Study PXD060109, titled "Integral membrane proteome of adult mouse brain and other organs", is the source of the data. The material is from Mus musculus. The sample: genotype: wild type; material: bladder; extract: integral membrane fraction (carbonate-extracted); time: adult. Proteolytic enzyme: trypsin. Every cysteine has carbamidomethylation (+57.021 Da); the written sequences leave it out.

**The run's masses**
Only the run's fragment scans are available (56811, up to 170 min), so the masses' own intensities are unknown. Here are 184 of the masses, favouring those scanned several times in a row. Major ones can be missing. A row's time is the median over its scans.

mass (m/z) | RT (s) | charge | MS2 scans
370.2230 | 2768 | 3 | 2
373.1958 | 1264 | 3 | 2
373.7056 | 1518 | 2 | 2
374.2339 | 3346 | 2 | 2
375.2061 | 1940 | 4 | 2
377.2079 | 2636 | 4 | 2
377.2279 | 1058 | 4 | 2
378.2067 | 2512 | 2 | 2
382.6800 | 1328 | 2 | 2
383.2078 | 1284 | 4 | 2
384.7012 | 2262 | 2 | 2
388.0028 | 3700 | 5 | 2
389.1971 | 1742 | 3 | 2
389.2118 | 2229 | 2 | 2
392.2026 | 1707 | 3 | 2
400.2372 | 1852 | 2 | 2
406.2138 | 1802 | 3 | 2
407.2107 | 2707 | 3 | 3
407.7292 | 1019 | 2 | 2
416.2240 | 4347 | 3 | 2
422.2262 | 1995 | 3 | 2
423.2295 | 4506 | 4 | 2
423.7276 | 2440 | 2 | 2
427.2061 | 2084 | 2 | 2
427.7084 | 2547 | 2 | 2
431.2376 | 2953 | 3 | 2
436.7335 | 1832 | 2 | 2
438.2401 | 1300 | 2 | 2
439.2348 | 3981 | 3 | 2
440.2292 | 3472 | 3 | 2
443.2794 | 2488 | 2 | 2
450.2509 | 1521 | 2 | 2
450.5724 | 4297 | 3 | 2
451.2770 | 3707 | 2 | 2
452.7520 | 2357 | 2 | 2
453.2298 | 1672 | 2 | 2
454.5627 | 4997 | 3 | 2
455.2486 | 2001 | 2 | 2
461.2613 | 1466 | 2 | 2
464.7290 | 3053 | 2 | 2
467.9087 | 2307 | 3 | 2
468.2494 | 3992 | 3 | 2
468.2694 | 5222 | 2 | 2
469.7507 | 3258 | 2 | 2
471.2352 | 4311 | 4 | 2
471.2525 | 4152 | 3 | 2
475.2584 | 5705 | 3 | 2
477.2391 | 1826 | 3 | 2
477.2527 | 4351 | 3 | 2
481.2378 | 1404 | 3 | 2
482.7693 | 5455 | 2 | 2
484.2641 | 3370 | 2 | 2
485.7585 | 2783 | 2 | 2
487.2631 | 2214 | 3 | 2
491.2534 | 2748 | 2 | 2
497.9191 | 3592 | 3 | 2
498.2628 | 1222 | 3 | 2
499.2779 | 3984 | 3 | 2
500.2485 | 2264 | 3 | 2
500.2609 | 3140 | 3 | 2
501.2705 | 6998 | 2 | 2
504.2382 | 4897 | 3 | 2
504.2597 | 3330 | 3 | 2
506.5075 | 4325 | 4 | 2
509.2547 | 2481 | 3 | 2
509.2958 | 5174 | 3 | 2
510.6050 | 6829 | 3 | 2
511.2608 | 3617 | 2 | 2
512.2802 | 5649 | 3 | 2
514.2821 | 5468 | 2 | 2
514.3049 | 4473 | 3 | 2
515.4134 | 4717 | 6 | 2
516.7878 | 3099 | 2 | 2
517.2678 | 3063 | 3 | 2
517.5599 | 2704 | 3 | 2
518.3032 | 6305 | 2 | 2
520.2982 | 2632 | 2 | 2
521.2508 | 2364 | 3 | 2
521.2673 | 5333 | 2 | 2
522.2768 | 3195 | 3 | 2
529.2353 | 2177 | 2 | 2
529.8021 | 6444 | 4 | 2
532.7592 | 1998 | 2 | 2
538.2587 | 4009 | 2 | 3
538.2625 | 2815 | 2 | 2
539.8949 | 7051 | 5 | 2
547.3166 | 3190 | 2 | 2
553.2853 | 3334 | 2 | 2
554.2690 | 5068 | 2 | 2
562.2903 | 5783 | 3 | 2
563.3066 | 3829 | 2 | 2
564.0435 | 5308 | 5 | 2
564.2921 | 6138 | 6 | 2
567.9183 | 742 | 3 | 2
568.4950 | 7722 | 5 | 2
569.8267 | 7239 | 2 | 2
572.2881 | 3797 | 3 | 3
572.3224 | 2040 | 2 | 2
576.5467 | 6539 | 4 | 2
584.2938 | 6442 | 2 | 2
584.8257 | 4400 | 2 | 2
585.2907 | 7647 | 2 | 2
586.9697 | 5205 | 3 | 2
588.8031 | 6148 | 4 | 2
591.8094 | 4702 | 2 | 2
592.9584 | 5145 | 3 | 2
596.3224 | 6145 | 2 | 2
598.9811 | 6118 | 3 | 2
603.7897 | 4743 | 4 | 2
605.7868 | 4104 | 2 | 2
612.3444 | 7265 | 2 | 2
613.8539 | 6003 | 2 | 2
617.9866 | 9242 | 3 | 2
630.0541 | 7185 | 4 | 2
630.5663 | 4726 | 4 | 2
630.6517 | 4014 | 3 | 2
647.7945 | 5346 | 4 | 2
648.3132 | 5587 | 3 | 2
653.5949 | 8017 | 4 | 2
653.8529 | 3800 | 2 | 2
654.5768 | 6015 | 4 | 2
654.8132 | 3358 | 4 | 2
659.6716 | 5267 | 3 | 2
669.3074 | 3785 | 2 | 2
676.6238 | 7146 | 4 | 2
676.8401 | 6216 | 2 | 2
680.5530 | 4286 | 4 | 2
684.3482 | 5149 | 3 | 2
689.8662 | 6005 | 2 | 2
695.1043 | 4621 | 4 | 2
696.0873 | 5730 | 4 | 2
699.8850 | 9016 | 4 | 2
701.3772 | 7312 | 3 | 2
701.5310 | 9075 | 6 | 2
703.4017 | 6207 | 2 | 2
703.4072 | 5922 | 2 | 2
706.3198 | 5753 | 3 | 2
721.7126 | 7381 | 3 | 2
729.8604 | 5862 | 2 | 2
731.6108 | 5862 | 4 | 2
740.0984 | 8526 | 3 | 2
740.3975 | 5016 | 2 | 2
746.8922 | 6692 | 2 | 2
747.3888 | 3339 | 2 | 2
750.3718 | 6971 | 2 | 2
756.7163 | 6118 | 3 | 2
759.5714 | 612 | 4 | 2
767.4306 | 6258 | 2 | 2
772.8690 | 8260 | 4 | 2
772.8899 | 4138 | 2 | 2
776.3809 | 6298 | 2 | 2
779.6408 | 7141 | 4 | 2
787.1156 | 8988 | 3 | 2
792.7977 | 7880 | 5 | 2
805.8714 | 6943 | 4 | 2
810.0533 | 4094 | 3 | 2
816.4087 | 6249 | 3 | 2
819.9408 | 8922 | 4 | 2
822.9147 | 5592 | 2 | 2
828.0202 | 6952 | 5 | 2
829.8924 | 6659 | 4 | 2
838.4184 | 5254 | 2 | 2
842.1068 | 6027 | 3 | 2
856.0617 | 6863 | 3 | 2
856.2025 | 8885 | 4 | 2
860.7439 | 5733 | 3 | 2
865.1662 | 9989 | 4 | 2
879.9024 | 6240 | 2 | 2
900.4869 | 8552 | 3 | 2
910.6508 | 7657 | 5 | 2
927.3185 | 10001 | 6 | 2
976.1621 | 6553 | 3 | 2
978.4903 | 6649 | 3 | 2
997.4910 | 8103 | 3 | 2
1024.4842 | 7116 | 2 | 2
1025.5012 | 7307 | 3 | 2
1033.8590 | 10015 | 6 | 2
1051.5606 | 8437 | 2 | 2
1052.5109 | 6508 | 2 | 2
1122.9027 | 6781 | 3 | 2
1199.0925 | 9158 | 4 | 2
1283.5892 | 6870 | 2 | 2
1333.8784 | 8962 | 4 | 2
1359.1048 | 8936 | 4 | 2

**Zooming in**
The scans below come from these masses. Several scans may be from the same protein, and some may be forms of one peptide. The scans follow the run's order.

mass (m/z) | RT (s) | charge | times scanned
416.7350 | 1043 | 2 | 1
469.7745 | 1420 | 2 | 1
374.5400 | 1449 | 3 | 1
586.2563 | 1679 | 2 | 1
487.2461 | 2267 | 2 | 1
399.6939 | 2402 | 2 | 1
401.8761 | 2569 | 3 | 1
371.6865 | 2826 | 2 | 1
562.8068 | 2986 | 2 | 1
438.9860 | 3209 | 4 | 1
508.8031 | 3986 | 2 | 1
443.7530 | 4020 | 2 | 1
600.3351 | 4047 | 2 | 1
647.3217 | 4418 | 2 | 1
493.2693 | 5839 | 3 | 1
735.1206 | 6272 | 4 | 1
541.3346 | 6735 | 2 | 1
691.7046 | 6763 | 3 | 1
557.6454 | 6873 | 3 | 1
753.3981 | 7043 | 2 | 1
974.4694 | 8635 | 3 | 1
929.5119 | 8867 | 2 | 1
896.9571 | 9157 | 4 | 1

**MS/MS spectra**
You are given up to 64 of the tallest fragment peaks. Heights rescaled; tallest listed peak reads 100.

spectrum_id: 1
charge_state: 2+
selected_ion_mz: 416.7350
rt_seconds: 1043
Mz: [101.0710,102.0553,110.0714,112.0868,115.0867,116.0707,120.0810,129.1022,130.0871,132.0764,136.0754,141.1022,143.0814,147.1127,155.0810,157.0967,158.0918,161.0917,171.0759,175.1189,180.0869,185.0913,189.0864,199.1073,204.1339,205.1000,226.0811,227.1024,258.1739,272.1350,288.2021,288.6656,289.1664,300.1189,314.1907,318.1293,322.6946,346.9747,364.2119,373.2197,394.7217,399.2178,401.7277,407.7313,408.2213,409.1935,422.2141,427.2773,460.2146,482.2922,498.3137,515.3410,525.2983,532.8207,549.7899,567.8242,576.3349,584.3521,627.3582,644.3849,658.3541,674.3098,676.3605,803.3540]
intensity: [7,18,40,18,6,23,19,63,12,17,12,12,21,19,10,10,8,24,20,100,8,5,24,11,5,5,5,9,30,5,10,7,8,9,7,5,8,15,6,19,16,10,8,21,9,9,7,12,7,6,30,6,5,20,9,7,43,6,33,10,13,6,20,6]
Best match: STEALRR
Conf.: 50%
Peak assignments: 102.0553: immonium E; 112.0868: immonium R-NH3; 158.0918: y1-NH3; 161.0917: a2; 171.0759: b2-H2O; 175.1189: y1; 189.0864: b2; 258.1739: y4^2+; 300.1189: b3-H2O; 314.1907: y2-NH3; 318.1293: b3; 322.6946: y5^2+; 364.2119: y6-H2O^2+; 373.2197: y6^2+; 407.7313: parent-H2O^2+; 408.2213: parent-NH3^2+; 427.2773: y3-NH3; 498.3137: y4-NH3; 515.3410: y4; 627.3582: y5-NH3; 644.3849: y5; 658.3541: b6

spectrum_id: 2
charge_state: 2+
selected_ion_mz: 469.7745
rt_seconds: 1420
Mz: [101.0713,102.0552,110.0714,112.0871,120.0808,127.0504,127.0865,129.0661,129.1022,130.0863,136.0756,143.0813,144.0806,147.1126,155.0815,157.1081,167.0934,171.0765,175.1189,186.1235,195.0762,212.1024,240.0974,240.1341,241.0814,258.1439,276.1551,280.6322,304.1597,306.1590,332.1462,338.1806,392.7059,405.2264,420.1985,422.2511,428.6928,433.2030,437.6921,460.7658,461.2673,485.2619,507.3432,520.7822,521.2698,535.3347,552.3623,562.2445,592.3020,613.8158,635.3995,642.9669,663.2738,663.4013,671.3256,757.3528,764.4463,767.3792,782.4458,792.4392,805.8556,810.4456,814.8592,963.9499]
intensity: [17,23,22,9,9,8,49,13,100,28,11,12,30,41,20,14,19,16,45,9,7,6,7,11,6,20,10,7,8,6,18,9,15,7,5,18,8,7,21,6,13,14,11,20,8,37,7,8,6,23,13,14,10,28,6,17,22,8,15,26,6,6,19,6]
Best match: RPPALQEK
Conf.: 99%
Peak assignments: 101.0713: immonium Q; 102.0552: immonium E; 112.0871: immonium R-NH3; 129.1022: y1-H2O; 130.0863: y1-NH3; 147.1126: y1; 258.1439: y2-H2O; 276.1551: y2; 405.2264: b4-NH3; 422.2511: b4; 460.7658: parent-H2O^2+; 507.3432: a5; 535.3347: b5; 635.3995: a6; 663.4013: b6; 764.4463: a7; 782.4458: y7; 792.4392: b7

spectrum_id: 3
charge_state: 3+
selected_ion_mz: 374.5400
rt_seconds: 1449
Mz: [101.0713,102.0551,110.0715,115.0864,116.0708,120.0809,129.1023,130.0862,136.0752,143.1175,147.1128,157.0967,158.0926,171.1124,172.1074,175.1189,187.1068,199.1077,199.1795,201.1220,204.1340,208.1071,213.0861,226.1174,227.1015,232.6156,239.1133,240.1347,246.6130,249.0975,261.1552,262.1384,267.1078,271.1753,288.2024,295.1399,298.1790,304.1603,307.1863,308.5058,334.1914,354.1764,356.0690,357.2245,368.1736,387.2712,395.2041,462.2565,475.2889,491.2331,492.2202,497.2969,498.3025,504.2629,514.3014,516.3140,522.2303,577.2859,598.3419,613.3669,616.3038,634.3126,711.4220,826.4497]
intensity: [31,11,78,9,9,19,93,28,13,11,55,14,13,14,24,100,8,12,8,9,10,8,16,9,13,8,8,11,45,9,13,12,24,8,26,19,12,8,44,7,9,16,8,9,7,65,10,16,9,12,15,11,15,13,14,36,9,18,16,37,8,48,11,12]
Best match: HEKNPEVLR
Conf.: 99%
Peak assignments: 102.0551: immonium E; 110.0715: immonium H; 158.0926: y1-NH3; 175.1189: y1; 199.1077: PE-CO internal; 227.1015: PE internal; 239.1133: a2; 246.6130: b4-NH3^2+; 249.0975: b2-H2O; 267.1078: b2; 271.1753: y2-NH3; 288.2024: y2; 295.1399: b5-NH3^2+; 298.1790: y5-H2O^2+; 307.1863: y5^2+; 368.1736: b6^2+; 387.2712: y3; 395.2041: b3; 491.2331: b4-H2O; 492.2202: b4-NH3; 498.3025: y4-H2O; 516.3140: y4; 613.3669: y5

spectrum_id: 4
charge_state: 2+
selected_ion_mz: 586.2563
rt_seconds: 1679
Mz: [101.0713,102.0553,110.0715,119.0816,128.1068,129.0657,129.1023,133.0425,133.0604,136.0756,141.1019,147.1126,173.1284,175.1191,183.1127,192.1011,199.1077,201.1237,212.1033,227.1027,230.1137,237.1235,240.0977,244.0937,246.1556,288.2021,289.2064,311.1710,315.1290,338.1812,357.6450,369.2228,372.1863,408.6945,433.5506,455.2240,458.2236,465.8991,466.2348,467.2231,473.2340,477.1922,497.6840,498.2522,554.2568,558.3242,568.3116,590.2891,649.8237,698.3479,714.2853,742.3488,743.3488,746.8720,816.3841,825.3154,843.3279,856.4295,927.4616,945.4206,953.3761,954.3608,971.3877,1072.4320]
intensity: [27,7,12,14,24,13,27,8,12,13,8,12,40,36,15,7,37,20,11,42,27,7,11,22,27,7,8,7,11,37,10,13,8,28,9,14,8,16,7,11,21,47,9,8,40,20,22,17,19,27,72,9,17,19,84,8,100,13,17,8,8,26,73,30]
Best match: VTQECSEYR
Conf.: 99%
Peak assignments: 101.0713: immonium Q; 102.0553: immonium E; 133.0425: immonium C(cam); 136.0756: immonium Y; 173.1284: a2; 175.1191: y1; 183.1127: b2-H2O; 201.1237: b2; 212.1033: TQ-H2O internal; 230.1137: TQ internal; 311.1710: b3-H2O; 338.1812: y2; 357.6450: y5^2+; 458.2236: b4; 467.2231: y3; 477.1922: y7-H2O^2+; 554.2568: y4; 714.2853: y5; 825.3154: y6-H2O; 843.3279: y6; 953.3761: y7-H2O; 954.3608: y7-NH3; 971.3877: y7; 1072.4320: y8

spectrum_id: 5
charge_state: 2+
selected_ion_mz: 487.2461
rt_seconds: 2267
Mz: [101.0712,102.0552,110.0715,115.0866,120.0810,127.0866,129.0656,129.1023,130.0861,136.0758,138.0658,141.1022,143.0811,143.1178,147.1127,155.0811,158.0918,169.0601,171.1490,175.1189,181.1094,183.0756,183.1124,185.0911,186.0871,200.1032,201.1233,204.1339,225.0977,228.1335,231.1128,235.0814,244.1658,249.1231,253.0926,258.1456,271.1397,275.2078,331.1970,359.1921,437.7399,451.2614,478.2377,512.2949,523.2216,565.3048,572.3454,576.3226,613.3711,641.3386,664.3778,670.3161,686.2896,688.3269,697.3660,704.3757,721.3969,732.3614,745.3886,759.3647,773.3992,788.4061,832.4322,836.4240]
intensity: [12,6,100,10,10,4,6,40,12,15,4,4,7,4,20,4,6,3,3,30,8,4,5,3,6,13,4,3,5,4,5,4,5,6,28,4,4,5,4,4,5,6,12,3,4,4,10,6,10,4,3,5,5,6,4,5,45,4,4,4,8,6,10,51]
Best match: HDGVNYIR
Conf.: 99%
Peak assignments: 110.0715: immonium H; 136.0758: immonium Y; 158.0918: y1-NH3; 175.1189: y1; 225.0977: a2; 235.0814: b2-H2O; 253.0926: b2; 451.2614: y3; 478.2377: parent-H2O^2+; 523.2216: b5; 565.3048: y4; 664.3778: y5; 686.2896: b6; 704.3757: y6-NH3; 721.3969: y6; 836.4240: y7
Another precursor seems to contribute: AAGAQIQGMK, charge 2, m/z 487.76; its peaks: 143.0811: b2; 147.1127: y1; 200.1032: b3; 271.1397: b4; 697.3660: b8; 832.4322: y8

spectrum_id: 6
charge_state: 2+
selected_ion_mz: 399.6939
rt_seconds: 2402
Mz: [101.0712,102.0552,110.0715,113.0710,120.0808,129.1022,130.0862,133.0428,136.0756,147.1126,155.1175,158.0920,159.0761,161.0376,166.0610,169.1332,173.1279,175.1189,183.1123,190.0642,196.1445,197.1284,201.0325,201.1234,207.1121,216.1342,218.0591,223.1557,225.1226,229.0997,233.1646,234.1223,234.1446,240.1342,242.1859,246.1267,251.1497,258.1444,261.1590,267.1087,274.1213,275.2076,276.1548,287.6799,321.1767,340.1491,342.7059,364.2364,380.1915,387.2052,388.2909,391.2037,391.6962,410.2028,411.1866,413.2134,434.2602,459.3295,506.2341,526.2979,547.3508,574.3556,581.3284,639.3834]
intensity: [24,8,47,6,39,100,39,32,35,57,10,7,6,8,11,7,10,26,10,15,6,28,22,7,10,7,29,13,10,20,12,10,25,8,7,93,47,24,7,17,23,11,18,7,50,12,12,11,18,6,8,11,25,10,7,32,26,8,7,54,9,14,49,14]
Best match: GCFISSK
Conf.: 99%
Peak assignments: 120.0808: immonium F; 129.1022: y1-H2O; 130.0862: y1-NH3; 133.0428: immonium C(cam); 147.1126: y1; 190.0642: a2; 216.1342: y2-H2O; 218.0591: b2; 234.1446: y2; 321.1767: y3; 434.2602: y4; 581.3284: y5

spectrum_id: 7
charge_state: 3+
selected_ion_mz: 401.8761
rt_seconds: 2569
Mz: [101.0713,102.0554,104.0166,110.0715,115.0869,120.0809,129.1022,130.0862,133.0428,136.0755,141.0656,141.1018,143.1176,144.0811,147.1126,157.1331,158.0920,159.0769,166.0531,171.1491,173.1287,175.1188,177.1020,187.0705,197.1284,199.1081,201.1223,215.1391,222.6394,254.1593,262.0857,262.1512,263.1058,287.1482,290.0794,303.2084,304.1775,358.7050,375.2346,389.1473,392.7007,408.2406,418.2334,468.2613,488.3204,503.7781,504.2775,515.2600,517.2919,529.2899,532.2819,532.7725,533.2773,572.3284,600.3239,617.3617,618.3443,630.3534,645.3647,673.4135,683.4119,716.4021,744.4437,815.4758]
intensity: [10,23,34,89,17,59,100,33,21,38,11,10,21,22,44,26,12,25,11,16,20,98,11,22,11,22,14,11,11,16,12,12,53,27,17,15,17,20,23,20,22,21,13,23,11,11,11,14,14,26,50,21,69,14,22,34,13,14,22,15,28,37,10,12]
Best match: CEVVALNDRK
Conf.: 99%
Peak assignments: 102.0554: immonium E; 129.1022: y1-H2O; 130.0862: y1-NH3; 133.0428: a1; 147.1126: y1; 262.0857: a2; 290.0794: b2; 358.7050: y6^2+; 389.1473: b3; 408.2406: y7^2+; 515.2600: y4-NH3; 532.2819: y4; 645.3647: y5; 716.4021: y6; 815.4758: y7

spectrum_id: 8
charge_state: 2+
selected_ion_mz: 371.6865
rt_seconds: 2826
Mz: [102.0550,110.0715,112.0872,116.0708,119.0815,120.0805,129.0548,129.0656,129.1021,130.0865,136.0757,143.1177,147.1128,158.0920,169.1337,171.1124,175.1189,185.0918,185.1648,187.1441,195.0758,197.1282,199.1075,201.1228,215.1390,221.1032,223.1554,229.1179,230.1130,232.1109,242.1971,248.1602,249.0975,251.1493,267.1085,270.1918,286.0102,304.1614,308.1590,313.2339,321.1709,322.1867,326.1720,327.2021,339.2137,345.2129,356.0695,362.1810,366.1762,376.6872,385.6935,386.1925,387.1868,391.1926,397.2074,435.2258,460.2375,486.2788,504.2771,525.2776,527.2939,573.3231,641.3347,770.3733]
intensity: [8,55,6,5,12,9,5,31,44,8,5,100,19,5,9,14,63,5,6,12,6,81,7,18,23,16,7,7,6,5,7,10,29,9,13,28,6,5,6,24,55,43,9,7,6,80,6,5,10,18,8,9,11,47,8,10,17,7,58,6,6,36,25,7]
Best match: unidentified

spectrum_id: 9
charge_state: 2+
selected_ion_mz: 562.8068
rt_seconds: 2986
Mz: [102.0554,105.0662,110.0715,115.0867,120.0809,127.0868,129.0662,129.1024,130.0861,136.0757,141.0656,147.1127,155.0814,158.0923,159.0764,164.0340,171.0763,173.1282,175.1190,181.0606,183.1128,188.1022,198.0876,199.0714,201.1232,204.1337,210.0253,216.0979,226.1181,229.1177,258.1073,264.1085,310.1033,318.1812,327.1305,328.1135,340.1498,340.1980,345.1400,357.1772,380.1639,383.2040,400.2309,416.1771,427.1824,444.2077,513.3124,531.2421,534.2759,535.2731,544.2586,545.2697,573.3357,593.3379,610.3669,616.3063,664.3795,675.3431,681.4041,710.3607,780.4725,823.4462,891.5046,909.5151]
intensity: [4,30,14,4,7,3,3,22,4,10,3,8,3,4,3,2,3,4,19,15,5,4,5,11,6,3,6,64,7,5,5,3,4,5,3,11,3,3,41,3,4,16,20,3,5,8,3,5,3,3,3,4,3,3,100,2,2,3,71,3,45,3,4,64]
Best match: SQEVAPLPQR
Conf.: 99%
Peak assignments: 102.0554: immonium E; 158.0923: y1-NH3; 175.1190: y1; 188.1022: a2; 198.0876: b2-H2O; 199.0714: b2-NH3; 201.1232: EV-CO internal; 216.0979: b2; 226.1181: PQ internal; 229.1177: EV internal; 258.1073: QE internal; 327.1305: b3-H2O; 328.1135: b3-NH3; 345.1400: b3; 357.1772: QEV internal; 383.2040: y3-NH3; 400.2309: y3; 427.1824: b4-NH3; 444.2077: b4; 513.3124: y4; 593.3379: y5-NH3; 610.3669: y5; 664.3795: y6-NH3; 681.4041: y6; 780.4725: y7; 891.5046: y8-H2O; 909.5151: y8

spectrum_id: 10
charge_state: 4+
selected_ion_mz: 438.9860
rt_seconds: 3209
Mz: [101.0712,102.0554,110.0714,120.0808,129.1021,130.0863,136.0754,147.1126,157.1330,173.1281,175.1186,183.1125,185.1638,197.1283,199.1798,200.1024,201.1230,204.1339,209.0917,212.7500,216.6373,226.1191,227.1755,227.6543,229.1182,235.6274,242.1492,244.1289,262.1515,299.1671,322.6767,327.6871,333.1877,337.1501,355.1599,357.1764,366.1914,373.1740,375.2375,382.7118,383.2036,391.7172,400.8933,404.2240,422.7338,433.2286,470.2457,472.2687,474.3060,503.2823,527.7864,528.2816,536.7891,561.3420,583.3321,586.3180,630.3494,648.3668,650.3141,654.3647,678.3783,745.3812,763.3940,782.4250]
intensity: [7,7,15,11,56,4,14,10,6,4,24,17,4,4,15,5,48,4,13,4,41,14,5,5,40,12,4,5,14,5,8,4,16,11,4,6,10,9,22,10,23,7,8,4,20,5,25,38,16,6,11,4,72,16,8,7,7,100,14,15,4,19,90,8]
Best match: KKELDEDIQAIHSAR
Conf.: 99%
Peak assignments: 101.0712: immonium Q; 102.0554: immonium E; 110.0714: immonium H; 129.1021: b2^2+; 175.1186: y1; 235.6274: y4^2+; 299.1671: b5-NH3^2+; 327.6871: y6^2+; 333.1877: y3; 357.1764: DIQ internal; 382.7118: y7-H2O^2+; 383.2036: y7-NH3^2+; 391.7172: y7^2+; 470.2457: y4; 583.3321: y5; 654.3647: y6; 745.3812: b13-H2O^2+; 782.4250: y7
Another precursor seems to contribute: IDSSVLSR, charge 2, m/z 438.74; its peaks: 229.1182: b2; 262.1515: y2; 375.2375: y3; 474.3060: y4; 648.3668: y6; 763.3940: y7

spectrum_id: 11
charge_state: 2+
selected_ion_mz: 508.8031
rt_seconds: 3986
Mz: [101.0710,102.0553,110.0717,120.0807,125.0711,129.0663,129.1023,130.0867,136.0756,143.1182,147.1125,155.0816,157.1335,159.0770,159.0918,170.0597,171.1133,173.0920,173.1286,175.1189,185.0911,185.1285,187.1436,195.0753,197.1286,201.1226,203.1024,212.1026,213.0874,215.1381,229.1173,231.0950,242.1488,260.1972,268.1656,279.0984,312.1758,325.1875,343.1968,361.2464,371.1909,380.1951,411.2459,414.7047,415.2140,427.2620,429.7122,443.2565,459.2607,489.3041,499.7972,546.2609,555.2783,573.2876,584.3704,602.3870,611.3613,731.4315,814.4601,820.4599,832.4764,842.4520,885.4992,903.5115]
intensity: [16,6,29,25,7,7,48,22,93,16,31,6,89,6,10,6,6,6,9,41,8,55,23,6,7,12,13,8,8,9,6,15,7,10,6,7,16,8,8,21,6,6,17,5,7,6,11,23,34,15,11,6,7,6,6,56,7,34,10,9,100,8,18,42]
Best match: LATELQTLK
Conf.: 99%
Peak assignments: 101.0710: immonium Q; 102.0553: immonium E; 129.1023: y1-H2O; 130.0867: y1-NH3; 147.1125: y1; 155.0816: AT-H2O internal; 157.1335: a2; 173.0920: AT internal; 185.1285: b2; 187.1436: TL-CO internal; 197.1286: TL-H2O internal; 215.1381: TL internal; 242.1488: LQ internal; 260.1972: y2; 268.1656: b3-H2O; 325.1875: LQT-H2O internal; 343.1968: LQT internal; 361.2464: y3; 371.1909: ELQ internal; 415.2140: b4; 443.2565: y8-H2O^2+; 489.3041: y4; 499.7972: parent-H2O^2+; 584.3704: y5-H2O; 602.3870: y5; 731.4315: y6; 814.4601: y7-H2O; 832.4764: y7; 885.4992: y8-H2O; 903.5115: y8

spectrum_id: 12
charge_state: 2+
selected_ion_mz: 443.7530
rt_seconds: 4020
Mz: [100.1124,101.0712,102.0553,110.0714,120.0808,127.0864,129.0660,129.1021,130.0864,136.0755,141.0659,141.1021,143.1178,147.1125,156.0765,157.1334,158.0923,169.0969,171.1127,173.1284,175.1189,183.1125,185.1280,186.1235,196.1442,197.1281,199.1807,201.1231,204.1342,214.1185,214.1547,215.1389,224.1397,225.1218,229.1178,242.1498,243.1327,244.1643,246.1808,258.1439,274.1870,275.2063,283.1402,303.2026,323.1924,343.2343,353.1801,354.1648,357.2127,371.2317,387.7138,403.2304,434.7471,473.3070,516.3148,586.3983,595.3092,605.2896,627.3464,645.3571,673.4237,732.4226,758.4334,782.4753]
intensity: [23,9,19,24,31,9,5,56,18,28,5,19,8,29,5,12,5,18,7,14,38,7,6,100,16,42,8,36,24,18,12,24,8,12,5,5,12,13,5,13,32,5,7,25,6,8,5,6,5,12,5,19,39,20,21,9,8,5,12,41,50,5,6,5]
Best match: QLELEVR
Conf.: 99%
Peak assignments: 101.0712: a1; 102.0553: immonium E; 158.0923: y1-NH3; 175.1189: y1; 214.1547: a2; 224.1397: b2-H2O; 225.1218: b2-NH3; 242.1498: b2; 274.1870: y2; 353.1801: b3-H2O; 354.1648: b3-NH3; 403.2304: y3; 434.7471: parent-H2O^2+; 516.3148: y4; 595.3092: b5-H2O; 627.3464: y5-H2O; 645.3571: y5; 758.4334: y6

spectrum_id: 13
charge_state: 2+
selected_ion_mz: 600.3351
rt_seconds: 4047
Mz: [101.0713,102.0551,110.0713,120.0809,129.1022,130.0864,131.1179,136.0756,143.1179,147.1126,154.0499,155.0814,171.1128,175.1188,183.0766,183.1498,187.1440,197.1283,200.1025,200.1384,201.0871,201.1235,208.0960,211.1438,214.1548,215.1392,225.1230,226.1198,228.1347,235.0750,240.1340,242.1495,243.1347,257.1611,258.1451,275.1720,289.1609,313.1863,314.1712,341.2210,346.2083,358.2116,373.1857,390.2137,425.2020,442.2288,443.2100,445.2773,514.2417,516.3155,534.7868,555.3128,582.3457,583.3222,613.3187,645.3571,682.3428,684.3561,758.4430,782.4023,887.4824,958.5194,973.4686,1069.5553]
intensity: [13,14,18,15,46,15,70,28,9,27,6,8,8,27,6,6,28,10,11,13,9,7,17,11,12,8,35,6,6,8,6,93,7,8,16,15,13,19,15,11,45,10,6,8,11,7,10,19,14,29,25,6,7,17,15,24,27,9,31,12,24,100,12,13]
Best match: LQAELEAVAQK
Conf.: 99%
Peak assignments: 101.0713: immonium Q; 102.0551: immonium E; 129.1022: y1-H2O; 130.0864: y1-NH3; 143.1179: AV-CO internal; 147.1126: y1; 171.1128: AV internal; 183.0766: AE-H2O internal; 200.1025: QA internal; 201.0871: AE internal; 214.1548: a2; 215.1392: EL-CO internal; 225.1230: b2-NH3; 242.1495: b2; 243.1347: EL internal; 257.1611: y2-H2O; 258.1451: y2-NH3; 275.1720: y2; 313.1863: b3; 314.1712: AEL internal; 346.2083: y3; 425.2020: b4-NH3; 442.2288: b4; 443.2100: AELE internal; 445.2773: y4; 516.3155: y5; 534.7868: y10-H2O^2+; 555.3128: b5; 645.3571: y6; 684.3561: b6; 758.4430: y7; 887.4824: y8; 958.5194: y9; 1069.5553: y10-NH3

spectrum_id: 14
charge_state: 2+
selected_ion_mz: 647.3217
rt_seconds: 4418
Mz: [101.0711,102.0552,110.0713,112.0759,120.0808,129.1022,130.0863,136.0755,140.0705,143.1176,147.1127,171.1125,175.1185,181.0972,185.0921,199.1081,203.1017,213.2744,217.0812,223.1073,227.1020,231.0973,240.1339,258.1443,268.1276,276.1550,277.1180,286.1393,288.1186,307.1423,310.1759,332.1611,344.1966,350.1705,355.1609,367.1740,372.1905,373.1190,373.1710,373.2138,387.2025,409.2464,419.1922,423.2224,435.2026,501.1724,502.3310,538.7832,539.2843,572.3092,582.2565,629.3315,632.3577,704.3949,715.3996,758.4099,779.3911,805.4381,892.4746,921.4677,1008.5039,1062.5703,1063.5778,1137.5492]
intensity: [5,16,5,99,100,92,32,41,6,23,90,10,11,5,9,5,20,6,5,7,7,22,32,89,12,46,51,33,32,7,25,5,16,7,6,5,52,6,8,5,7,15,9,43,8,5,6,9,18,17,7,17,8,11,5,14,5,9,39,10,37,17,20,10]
Best match: K[Formyl]ESYSVYVYK
Conf.: 75%
Runners-up: [Formyl]-KESYSVYVYK [15%]
The site of the modification is ambiguous.
Peak assignments, taking the likeliest candidate: 102.0552: immonium E; 129.1022: a1; 130.0863: y1-NH3; 136.0755: immonium Y; 147.1127: y1; 258.1443: a2; 268.1276: b2-H2O; 286.1393: b2; 310.1759: y2; 332.1611: YSV-H2O internal; 350.1705: YSV internal; 355.1609: b3-H2O; 373.1710: b3; 409.2464: y3; 572.3092: y4; 758.4099: y6; 921.4677: y7; 1008.5039: y8; 1137.5492: y9

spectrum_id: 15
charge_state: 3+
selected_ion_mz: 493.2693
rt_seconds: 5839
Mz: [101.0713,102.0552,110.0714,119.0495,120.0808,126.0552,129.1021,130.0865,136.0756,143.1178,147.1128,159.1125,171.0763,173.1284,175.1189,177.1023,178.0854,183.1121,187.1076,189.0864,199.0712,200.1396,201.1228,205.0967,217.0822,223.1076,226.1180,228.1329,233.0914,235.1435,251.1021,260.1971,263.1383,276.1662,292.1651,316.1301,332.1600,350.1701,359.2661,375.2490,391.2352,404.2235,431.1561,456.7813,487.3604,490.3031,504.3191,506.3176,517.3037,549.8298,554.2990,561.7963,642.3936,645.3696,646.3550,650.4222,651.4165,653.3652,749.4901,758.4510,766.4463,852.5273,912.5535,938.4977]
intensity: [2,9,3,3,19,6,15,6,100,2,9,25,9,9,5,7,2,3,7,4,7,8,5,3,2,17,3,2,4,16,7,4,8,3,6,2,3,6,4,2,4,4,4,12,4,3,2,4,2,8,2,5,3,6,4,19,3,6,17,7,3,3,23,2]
Best match: ESYSVYVYKVLK
Conf.: 99%
Peak assignments: 102.0552: a1; 129.1021: y1-H2O; 130.0865: y1-NH3; 136.0756: immonium Y; 147.1128: y1; 159.1125: SV-CO internal; 187.1076: SV internal; 189.0864: a2; 199.0712: b2-H2O; 217.0822: b2; 223.1076: SY-CO internal; 233.0914: SY-H2O internal; 235.1435: VY-CO internal; 251.1021: SY internal; 260.1971: y2; 263.1383: VY internal; 292.1651: YK internal; 332.1600: YSV-H2O internal; 350.1701: YSV internal; 359.2661: y3; 375.2490: y6^2+; 391.2352: VYK internal; 456.7813: y7^2+; 487.3604: y4; 490.3031: VYKV internal; 504.3191: YKVL internal; 506.3176: y8^2+; 549.8298: y9^2+; 554.2990: YVYK internal; 650.4222: y5; 749.4901: y6; 912.5535: y7

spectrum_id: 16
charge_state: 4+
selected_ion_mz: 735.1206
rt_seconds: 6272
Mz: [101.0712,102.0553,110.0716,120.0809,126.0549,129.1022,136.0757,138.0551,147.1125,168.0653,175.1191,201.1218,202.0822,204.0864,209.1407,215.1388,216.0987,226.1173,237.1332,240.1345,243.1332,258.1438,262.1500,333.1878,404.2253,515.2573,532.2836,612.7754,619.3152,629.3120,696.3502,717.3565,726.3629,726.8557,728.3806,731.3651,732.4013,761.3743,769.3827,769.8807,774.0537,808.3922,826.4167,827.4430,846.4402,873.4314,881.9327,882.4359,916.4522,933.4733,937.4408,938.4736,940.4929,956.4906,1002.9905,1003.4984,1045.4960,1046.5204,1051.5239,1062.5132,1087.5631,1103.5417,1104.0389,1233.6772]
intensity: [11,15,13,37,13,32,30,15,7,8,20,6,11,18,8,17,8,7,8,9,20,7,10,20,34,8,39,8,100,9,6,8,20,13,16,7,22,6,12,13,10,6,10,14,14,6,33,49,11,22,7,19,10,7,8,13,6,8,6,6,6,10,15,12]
Best match: LEEKEVVEFYRDPQLESNLSQAASR
Conf.: 99%
Peak assignments: 101.0712: immonium Q; 102.0553: immonium E; 120.0809: immonium F; 136.0757: immonium Y; 175.1191: y1; 201.1218: LS internal; 202.0822: SN internal; 215.1388: a2; 216.0987: SQ internal; 226.1173: PQ internal; 240.1345: EK-H2O internal; 243.1332: b2; 258.1438: EK internal; 262.1500: y2; 333.1878: y3; 404.2253: y4; 515.2573: y5-NH3; 532.2836: y5; 619.3152: y6; 629.3120: b5; 728.3806: b6; 732.4013: y7; 769.3827: b12^2+; 769.8807: b12^2+ isotope; 827.4430: b7; 846.4402: y8; 873.4314: b14-NH3^2+; 881.9327: b14^2+; 882.4359: b14^2+ isotope; 916.4522: y9-NH3; 933.4733: y9; 938.4736: b15^2+; 956.4906: b8; 1002.9905: b16^2+; 1003.4984: b16^2+ isotope; 1045.4960: y10-NH3; 1046.5204: b17^2+; 1062.5132: y10

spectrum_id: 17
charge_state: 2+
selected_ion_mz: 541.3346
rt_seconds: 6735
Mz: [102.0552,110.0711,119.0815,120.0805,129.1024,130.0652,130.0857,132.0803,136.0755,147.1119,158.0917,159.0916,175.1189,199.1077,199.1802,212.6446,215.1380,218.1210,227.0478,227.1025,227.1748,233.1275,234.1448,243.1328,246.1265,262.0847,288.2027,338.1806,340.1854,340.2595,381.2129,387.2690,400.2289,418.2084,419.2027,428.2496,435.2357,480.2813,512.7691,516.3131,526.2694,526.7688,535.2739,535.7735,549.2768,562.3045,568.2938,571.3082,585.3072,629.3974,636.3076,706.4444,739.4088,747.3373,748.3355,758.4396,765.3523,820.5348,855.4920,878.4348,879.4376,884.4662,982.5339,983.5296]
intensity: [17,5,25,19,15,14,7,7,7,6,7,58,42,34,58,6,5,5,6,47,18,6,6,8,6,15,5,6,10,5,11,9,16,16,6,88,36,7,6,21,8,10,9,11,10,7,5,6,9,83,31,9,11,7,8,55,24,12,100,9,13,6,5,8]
Best match: LLPELEVLR
Conf.: 99%
Peak assignments: 102.0552: immonium E; 158.0917: y1-NH3; 175.1189: y1; 199.1077: PE-CO internal; 199.1802: a2; 215.1380: EL-CO internal; 227.1025: PE internal; 227.1748: b2; 243.1328: EL internal; 288.2027: y2; 340.1854: LPE internal; 387.2690: y3; 428.2496: y7^2+; 516.3131: y4; 568.2938: PELEV internal; 629.3974: y5; 758.4396: y6; 855.4920: y7
Another precursor seems to contribute: RKDPELWGSVLLESNPYR, charge 4, m/z 540.54; its peaks: 338.1806: y2; 400.2289: b3; 435.2357: y3; 549.2768: y4; 636.3076: y5; 739.4088: b6; 765.3523: y6; 878.4348: y7

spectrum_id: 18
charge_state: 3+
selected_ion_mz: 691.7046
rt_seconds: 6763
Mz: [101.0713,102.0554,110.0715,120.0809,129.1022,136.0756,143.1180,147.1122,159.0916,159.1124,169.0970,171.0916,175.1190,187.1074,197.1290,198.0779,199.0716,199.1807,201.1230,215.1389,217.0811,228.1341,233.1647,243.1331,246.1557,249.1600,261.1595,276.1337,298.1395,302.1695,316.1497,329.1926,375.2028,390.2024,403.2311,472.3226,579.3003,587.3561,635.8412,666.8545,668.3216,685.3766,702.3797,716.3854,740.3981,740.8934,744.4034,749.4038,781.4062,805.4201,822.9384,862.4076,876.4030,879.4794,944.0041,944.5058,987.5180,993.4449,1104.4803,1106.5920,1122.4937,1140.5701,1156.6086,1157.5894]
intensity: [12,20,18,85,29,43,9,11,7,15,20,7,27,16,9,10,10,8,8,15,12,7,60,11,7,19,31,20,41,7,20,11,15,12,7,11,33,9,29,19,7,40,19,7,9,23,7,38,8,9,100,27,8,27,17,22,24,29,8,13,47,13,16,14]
Best match: VSEIFQVLPETEQEIRR
Conf.: 99%
Peak assignments: 101.0713: immonium Q; 102.0554: immonium E; 120.0809: immonium F; 159.1124: a2; 169.0970: b2-H2O; 175.1190: y1; 187.1074: b2; 199.0716: SE-H2O internal; 215.1389: EI-CO internal; 217.0811: SE internal; 228.1341: QV internal; 233.1647: IF-CO internal; 243.1331: EI internal; 261.1595: IF internal; 276.1337: FQ internal; 298.1395: b3-H2O; 316.1497: b3; 375.2028: FQV internal; 390.2024: EIF internal; 579.3003: y9^2+; 635.8412: y10^2+; 685.3766: y11^2+; 740.3981: y12-H2O^2+; 740.8934: y12-NH3^2+; 749.4038: y12^2+; 822.9384: y13^2+; 879.4794: y14^2+; 944.0041: y15^2+; 944.5058: y15^2+ isotope; 987.5180: y16^2+; 1140.5701: y9-NH3; 1157.5894: y9

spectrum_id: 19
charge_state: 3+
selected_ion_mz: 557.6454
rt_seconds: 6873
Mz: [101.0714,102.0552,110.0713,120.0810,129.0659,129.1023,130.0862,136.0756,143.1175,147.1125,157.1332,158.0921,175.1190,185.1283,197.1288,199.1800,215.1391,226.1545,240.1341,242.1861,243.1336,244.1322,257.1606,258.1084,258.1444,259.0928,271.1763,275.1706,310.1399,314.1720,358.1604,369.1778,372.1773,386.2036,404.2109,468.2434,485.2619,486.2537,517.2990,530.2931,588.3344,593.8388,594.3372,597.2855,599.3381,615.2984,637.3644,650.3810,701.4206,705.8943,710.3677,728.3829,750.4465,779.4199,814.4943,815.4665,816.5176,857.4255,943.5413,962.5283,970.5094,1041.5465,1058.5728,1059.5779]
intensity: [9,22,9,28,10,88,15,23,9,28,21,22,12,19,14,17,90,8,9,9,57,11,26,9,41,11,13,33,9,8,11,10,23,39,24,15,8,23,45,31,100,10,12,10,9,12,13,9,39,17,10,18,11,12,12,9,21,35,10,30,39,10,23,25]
Best match: LEELKDELLALEQK
Conf.: 99%
Peak assignments: 101.0714: immonium Q; 102.0552: immonium E; 129.1023: y1-H2O; 130.0862: y1-NH3; 147.1125: y1; 157.1332: LA-CO internal; 185.1283: LA internal; 215.1391: a2; 242.1861: LK internal; 243.1336: b2; 257.1606: y2-H2O; 258.1084: EQ internal; 258.1444: y2-NH3; 259.0928: EE internal; 275.1706: y2; 314.1720: ALE internal; 358.1604: DEL internal; 372.1773: b3; 386.2036: y3-H2O; 404.2109: y3; 485.2619: b4; 486.2537: ELKD internal; 517.2990: y4; 588.3344: y5; 593.8388: y10^2+; 594.3372: y10^2+ isotope; 650.3810: y11^2+; 701.4206: y6; 705.8943: y12-H2O^2+; 710.3677: b6-H2O; 728.3829: b6; 779.4199: y13^2+; 814.4943: y7; 857.4255: b7; 943.5413: y8; 970.5094: b8; 1041.5465: y9-NH3; 1058.5728: y9; 1059.5779: y9 isotope

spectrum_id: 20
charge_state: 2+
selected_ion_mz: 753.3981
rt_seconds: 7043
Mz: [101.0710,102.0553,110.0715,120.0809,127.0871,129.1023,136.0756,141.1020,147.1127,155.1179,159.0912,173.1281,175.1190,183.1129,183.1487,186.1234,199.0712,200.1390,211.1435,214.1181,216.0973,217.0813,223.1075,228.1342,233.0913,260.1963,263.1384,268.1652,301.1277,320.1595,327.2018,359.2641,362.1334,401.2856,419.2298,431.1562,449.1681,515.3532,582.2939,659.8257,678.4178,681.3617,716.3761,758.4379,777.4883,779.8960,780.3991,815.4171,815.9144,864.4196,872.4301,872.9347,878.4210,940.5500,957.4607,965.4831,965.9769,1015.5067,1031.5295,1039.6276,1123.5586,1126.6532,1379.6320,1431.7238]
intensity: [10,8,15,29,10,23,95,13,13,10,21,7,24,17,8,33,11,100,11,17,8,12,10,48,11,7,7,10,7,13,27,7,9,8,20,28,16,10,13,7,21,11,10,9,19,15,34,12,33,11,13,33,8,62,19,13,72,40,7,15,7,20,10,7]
Against scan 15, the neutral mass is about 28.00 Da heavier. Recurring here: scan 15's b2, y1, y2 and y3. Moved by the same mass: that scan's y4 to 515.3532, y5 to 678.4178, y6 to 777.4883, y7 to 940.5500.
Best match: ESYSVYVYK[Formyl]VLK
Conf.: 90%
Peak assignments: 102.0553: a1; 129.1023: y1-H2O; 136.0756: immonium Y; 147.1127: y1; 199.0712: b2-H2O; 217.0813: b2; 260.1963: y2; 359.2641: y3; 362.1334: b3-H2O; 419.2298: VYK[Formyl] internal; 449.1681: b4-H2O; 515.3532: y4; 582.2939: YVYK[Formyl] internal; 678.4178: y5; 777.4883: y6; 940.5500: y7; 1039.6276: y8; 1126.6532: y9

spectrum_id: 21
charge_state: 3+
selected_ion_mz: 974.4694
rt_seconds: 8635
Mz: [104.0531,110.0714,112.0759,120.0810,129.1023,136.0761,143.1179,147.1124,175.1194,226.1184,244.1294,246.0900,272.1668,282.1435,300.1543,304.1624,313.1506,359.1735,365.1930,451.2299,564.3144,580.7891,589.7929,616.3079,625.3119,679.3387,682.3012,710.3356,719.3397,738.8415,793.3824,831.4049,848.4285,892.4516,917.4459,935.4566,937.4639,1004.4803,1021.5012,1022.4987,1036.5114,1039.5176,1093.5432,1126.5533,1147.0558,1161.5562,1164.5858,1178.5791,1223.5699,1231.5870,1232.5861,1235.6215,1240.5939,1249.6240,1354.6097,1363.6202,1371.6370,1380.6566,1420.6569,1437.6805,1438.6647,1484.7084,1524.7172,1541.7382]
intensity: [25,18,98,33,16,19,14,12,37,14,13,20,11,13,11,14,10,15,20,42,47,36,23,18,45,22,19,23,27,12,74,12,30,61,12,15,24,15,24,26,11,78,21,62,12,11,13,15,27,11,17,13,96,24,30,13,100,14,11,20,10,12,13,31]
Best match: QVHPDTGISSK[Formyl]AMGIMNSFVNDIFER
Conf.: 90%
Peak assignments: 104.0531: immonium M; 110.0714: immonium H; 120.0810: immonium F; 175.1194: y1; 226.1184: y3^2+; 244.1294: SK[Formyl] internal; 246.0900: MN internal; 304.1624: y2; 359.1735: K[Formyl]AM internal; 365.1930: b3; 451.2299: y3; 564.3144: y4; 580.7891: b11-H2O^2+; 589.7929: b11^2+; 616.3079: b12-H2O^2+; 625.3119: b12^2+; 679.3387: y5; 710.3356: b14-H2O^2+; 719.3397: b14^2+; 793.3824: y6; 831.4049: b8-NH3; 848.4285: b8; 892.4516: y7; 917.4459: b9-H2O; 935.4566: b9; 1004.4803: b10-H2O; 1021.5012: y8-H2O; 1022.4987: b10; 1039.5176: y8; 1126.5533: y9; 1161.5562: b11-NH3; 1178.5791: b11; 1223.5699: y10-NH3; 1232.5861: b12-NH3; 1240.5939: y10; 1249.6240: b12; 1354.6097: y11-NH3; 1363.6202: b13-NH3; 1371.6370: y11; 1380.6566: b13; 1420.6569: b14-NH3; 1437.6805: b14; 1484.7084: y12; 1524.7172: y13-NH3; 1541.7382: y13

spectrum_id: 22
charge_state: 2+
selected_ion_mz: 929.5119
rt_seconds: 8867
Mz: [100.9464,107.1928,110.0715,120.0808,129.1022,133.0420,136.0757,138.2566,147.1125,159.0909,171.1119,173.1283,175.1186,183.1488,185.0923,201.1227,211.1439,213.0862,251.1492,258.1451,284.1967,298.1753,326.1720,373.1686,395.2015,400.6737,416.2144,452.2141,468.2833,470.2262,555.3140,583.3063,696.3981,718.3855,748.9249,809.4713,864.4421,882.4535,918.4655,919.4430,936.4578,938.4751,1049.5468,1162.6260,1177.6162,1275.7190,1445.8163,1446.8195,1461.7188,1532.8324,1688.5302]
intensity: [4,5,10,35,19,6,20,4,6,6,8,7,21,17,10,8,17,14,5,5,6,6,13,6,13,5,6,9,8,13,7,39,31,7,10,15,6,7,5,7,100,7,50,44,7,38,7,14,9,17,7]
Best match: DPLSGLLLLPAMLEGYR
Conf.: 99%
Peak assignments: 136.0757: immonium Y; 171.1119: GL internal; 173.1283: LS-CO internal; 175.1186: y1; 183.1488: PL-CO internal; 185.0923: a2; 201.1227: LS internal; 211.1439: PL internal; 213.0862: b2; 258.1451: LSG internal; 284.1967: GLL internal; 298.1753: a3; 326.1720: b3; 395.2015: y3; 452.2141: b5-H2O; 468.2833: PLSGL internal; 470.2262: b5; 555.3140: a6; 583.3063: b6; 696.3981: b7; 809.4713: b8; 918.4655: y8-H2O; 919.4430: y8-NH3; 936.4578: y8; 1049.5468: y9; 1162.6260: y10; 1275.7190: y11; 1445.8163: y13; 1532.8324: y14

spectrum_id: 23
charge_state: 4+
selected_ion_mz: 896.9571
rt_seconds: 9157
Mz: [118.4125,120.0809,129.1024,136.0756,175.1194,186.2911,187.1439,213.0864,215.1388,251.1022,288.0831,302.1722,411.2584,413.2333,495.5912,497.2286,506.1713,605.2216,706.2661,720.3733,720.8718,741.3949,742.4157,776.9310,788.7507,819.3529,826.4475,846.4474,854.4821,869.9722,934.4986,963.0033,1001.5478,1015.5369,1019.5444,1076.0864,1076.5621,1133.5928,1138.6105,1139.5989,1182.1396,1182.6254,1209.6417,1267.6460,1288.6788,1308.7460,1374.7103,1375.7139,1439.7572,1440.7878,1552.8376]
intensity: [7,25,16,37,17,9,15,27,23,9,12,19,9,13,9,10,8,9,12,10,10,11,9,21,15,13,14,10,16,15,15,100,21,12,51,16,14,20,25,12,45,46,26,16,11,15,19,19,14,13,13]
Best match: GDDYTATLTLGNPDLIGESVIMVAHFLQSITHR
Conf.: 99%
Peak assignments: 120.0809: immonium F; 136.0756: immonium Y; 175.1194: y1; 187.1439: TL-CO internal; 213.0864: PD internal; 215.1388: TL internal; 288.0831: b3; 302.1722: SIT internal; 413.2333: y3; 605.2216: b6-H2O; 706.2661: b7-H2O; 720.3733: y12^2+; 720.8718: y12^2+ isotope; 741.3949: y6; 776.9310: y13^2+; 819.3529: b8-H2O; 826.4475: y14^2+; 854.4821: y7; 869.9722: y15^2+; 934.4986: y16^2+; 963.0033: y17^2+; 1001.5478: y8; 1019.5444: y18^2+; 1076.0864: y19^2+; 1133.5928: y20^2+; 1138.6105: y9; 1182.1396: y21^2+; 1209.6417: y10; 1267.6460: y23^2+; 1374.7103: y25^2+; 1439.7572: y12; 1552.8376: y13

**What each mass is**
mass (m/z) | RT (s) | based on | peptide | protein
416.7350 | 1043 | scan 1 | STEALRR (uncertain) | Evpl, if the peptide is right
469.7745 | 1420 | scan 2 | RPPALQEK | Evpl
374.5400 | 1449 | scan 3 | HEKNPEVLR | Evpl
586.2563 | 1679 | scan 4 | VTQECSEYR | Evpl
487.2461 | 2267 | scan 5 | HDGVNYIR | Jam3
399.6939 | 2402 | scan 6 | GCFISSK | Jam3
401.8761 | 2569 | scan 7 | CEVVALNDRK | Jam3
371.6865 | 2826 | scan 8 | not assigned | -
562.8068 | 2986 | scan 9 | SQEVAPLPQR | Evpl
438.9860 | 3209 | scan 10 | KKELDEDIQAIHSAR | Evpl
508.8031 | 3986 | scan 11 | LATELQTLK | Evpl
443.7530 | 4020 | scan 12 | QLELEVR | Evpl
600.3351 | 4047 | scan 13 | LQAELEAVAQK | Evpl
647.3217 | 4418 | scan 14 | K[Formyl]ESYSVYVYK (site uncertain) | H2bc7 (or a close relative)
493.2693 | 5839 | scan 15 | ESYSVYVYKVLK | H2bc7 (or a close relative)
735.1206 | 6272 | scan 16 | LEEKEVVEFYRDPQLESNLSQAASR | Evpl
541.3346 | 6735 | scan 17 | LLPELEVLR | Evpl
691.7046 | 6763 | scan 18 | VSEIFQVLPETEQEIRR | Evpl
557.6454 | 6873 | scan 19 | LEELKDELLALEQK | Evpl
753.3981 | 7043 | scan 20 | ESYSVYVYK[Formyl]VLK | H2bc7 (or a close relative)
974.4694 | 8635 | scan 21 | QVHPDTGISSK[Formyl]AMGIMNSFVNDIFER | H2bc7 (or a close relative)
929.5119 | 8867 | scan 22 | DPLSGLLLLPAMLEGYR | Evpl
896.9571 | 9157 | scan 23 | GDDYTATLTLGNPDLIGESVIMVAHFLQSITHR | Tomm40l

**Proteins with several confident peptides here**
- Scans 2, 3, 4, 9, 10, 11, 12, 13, 16, 17, 18, 19 and 22: 13 peptides of Envoplakin (Evpl, Q9D952). These scans cover residues 126-134, 399-408, 481-489, 887-901, 955-979, 990-1000, 1054-1067, 1197-1213, 1235-1243, 1261-1269, 1405-1411, 1453-1460 and 2004-2020 of its 2035 residues. Scan 1 may belong here too.
- Scans 5, 6 and 7: 3 peptides of Junctional adhesion molecule C (Jam3, Q9D8B7). These scans cover residues 115-124, 270-276 and 288-295 of its 310 residues.
- Scans 14, 15, 20 and 21: 3 peptides of Histone H2B type 1-F/J/L (H2bc7, P10853). These scans cover residues 35-73 of its 126 residues. Each could also come from a close relative.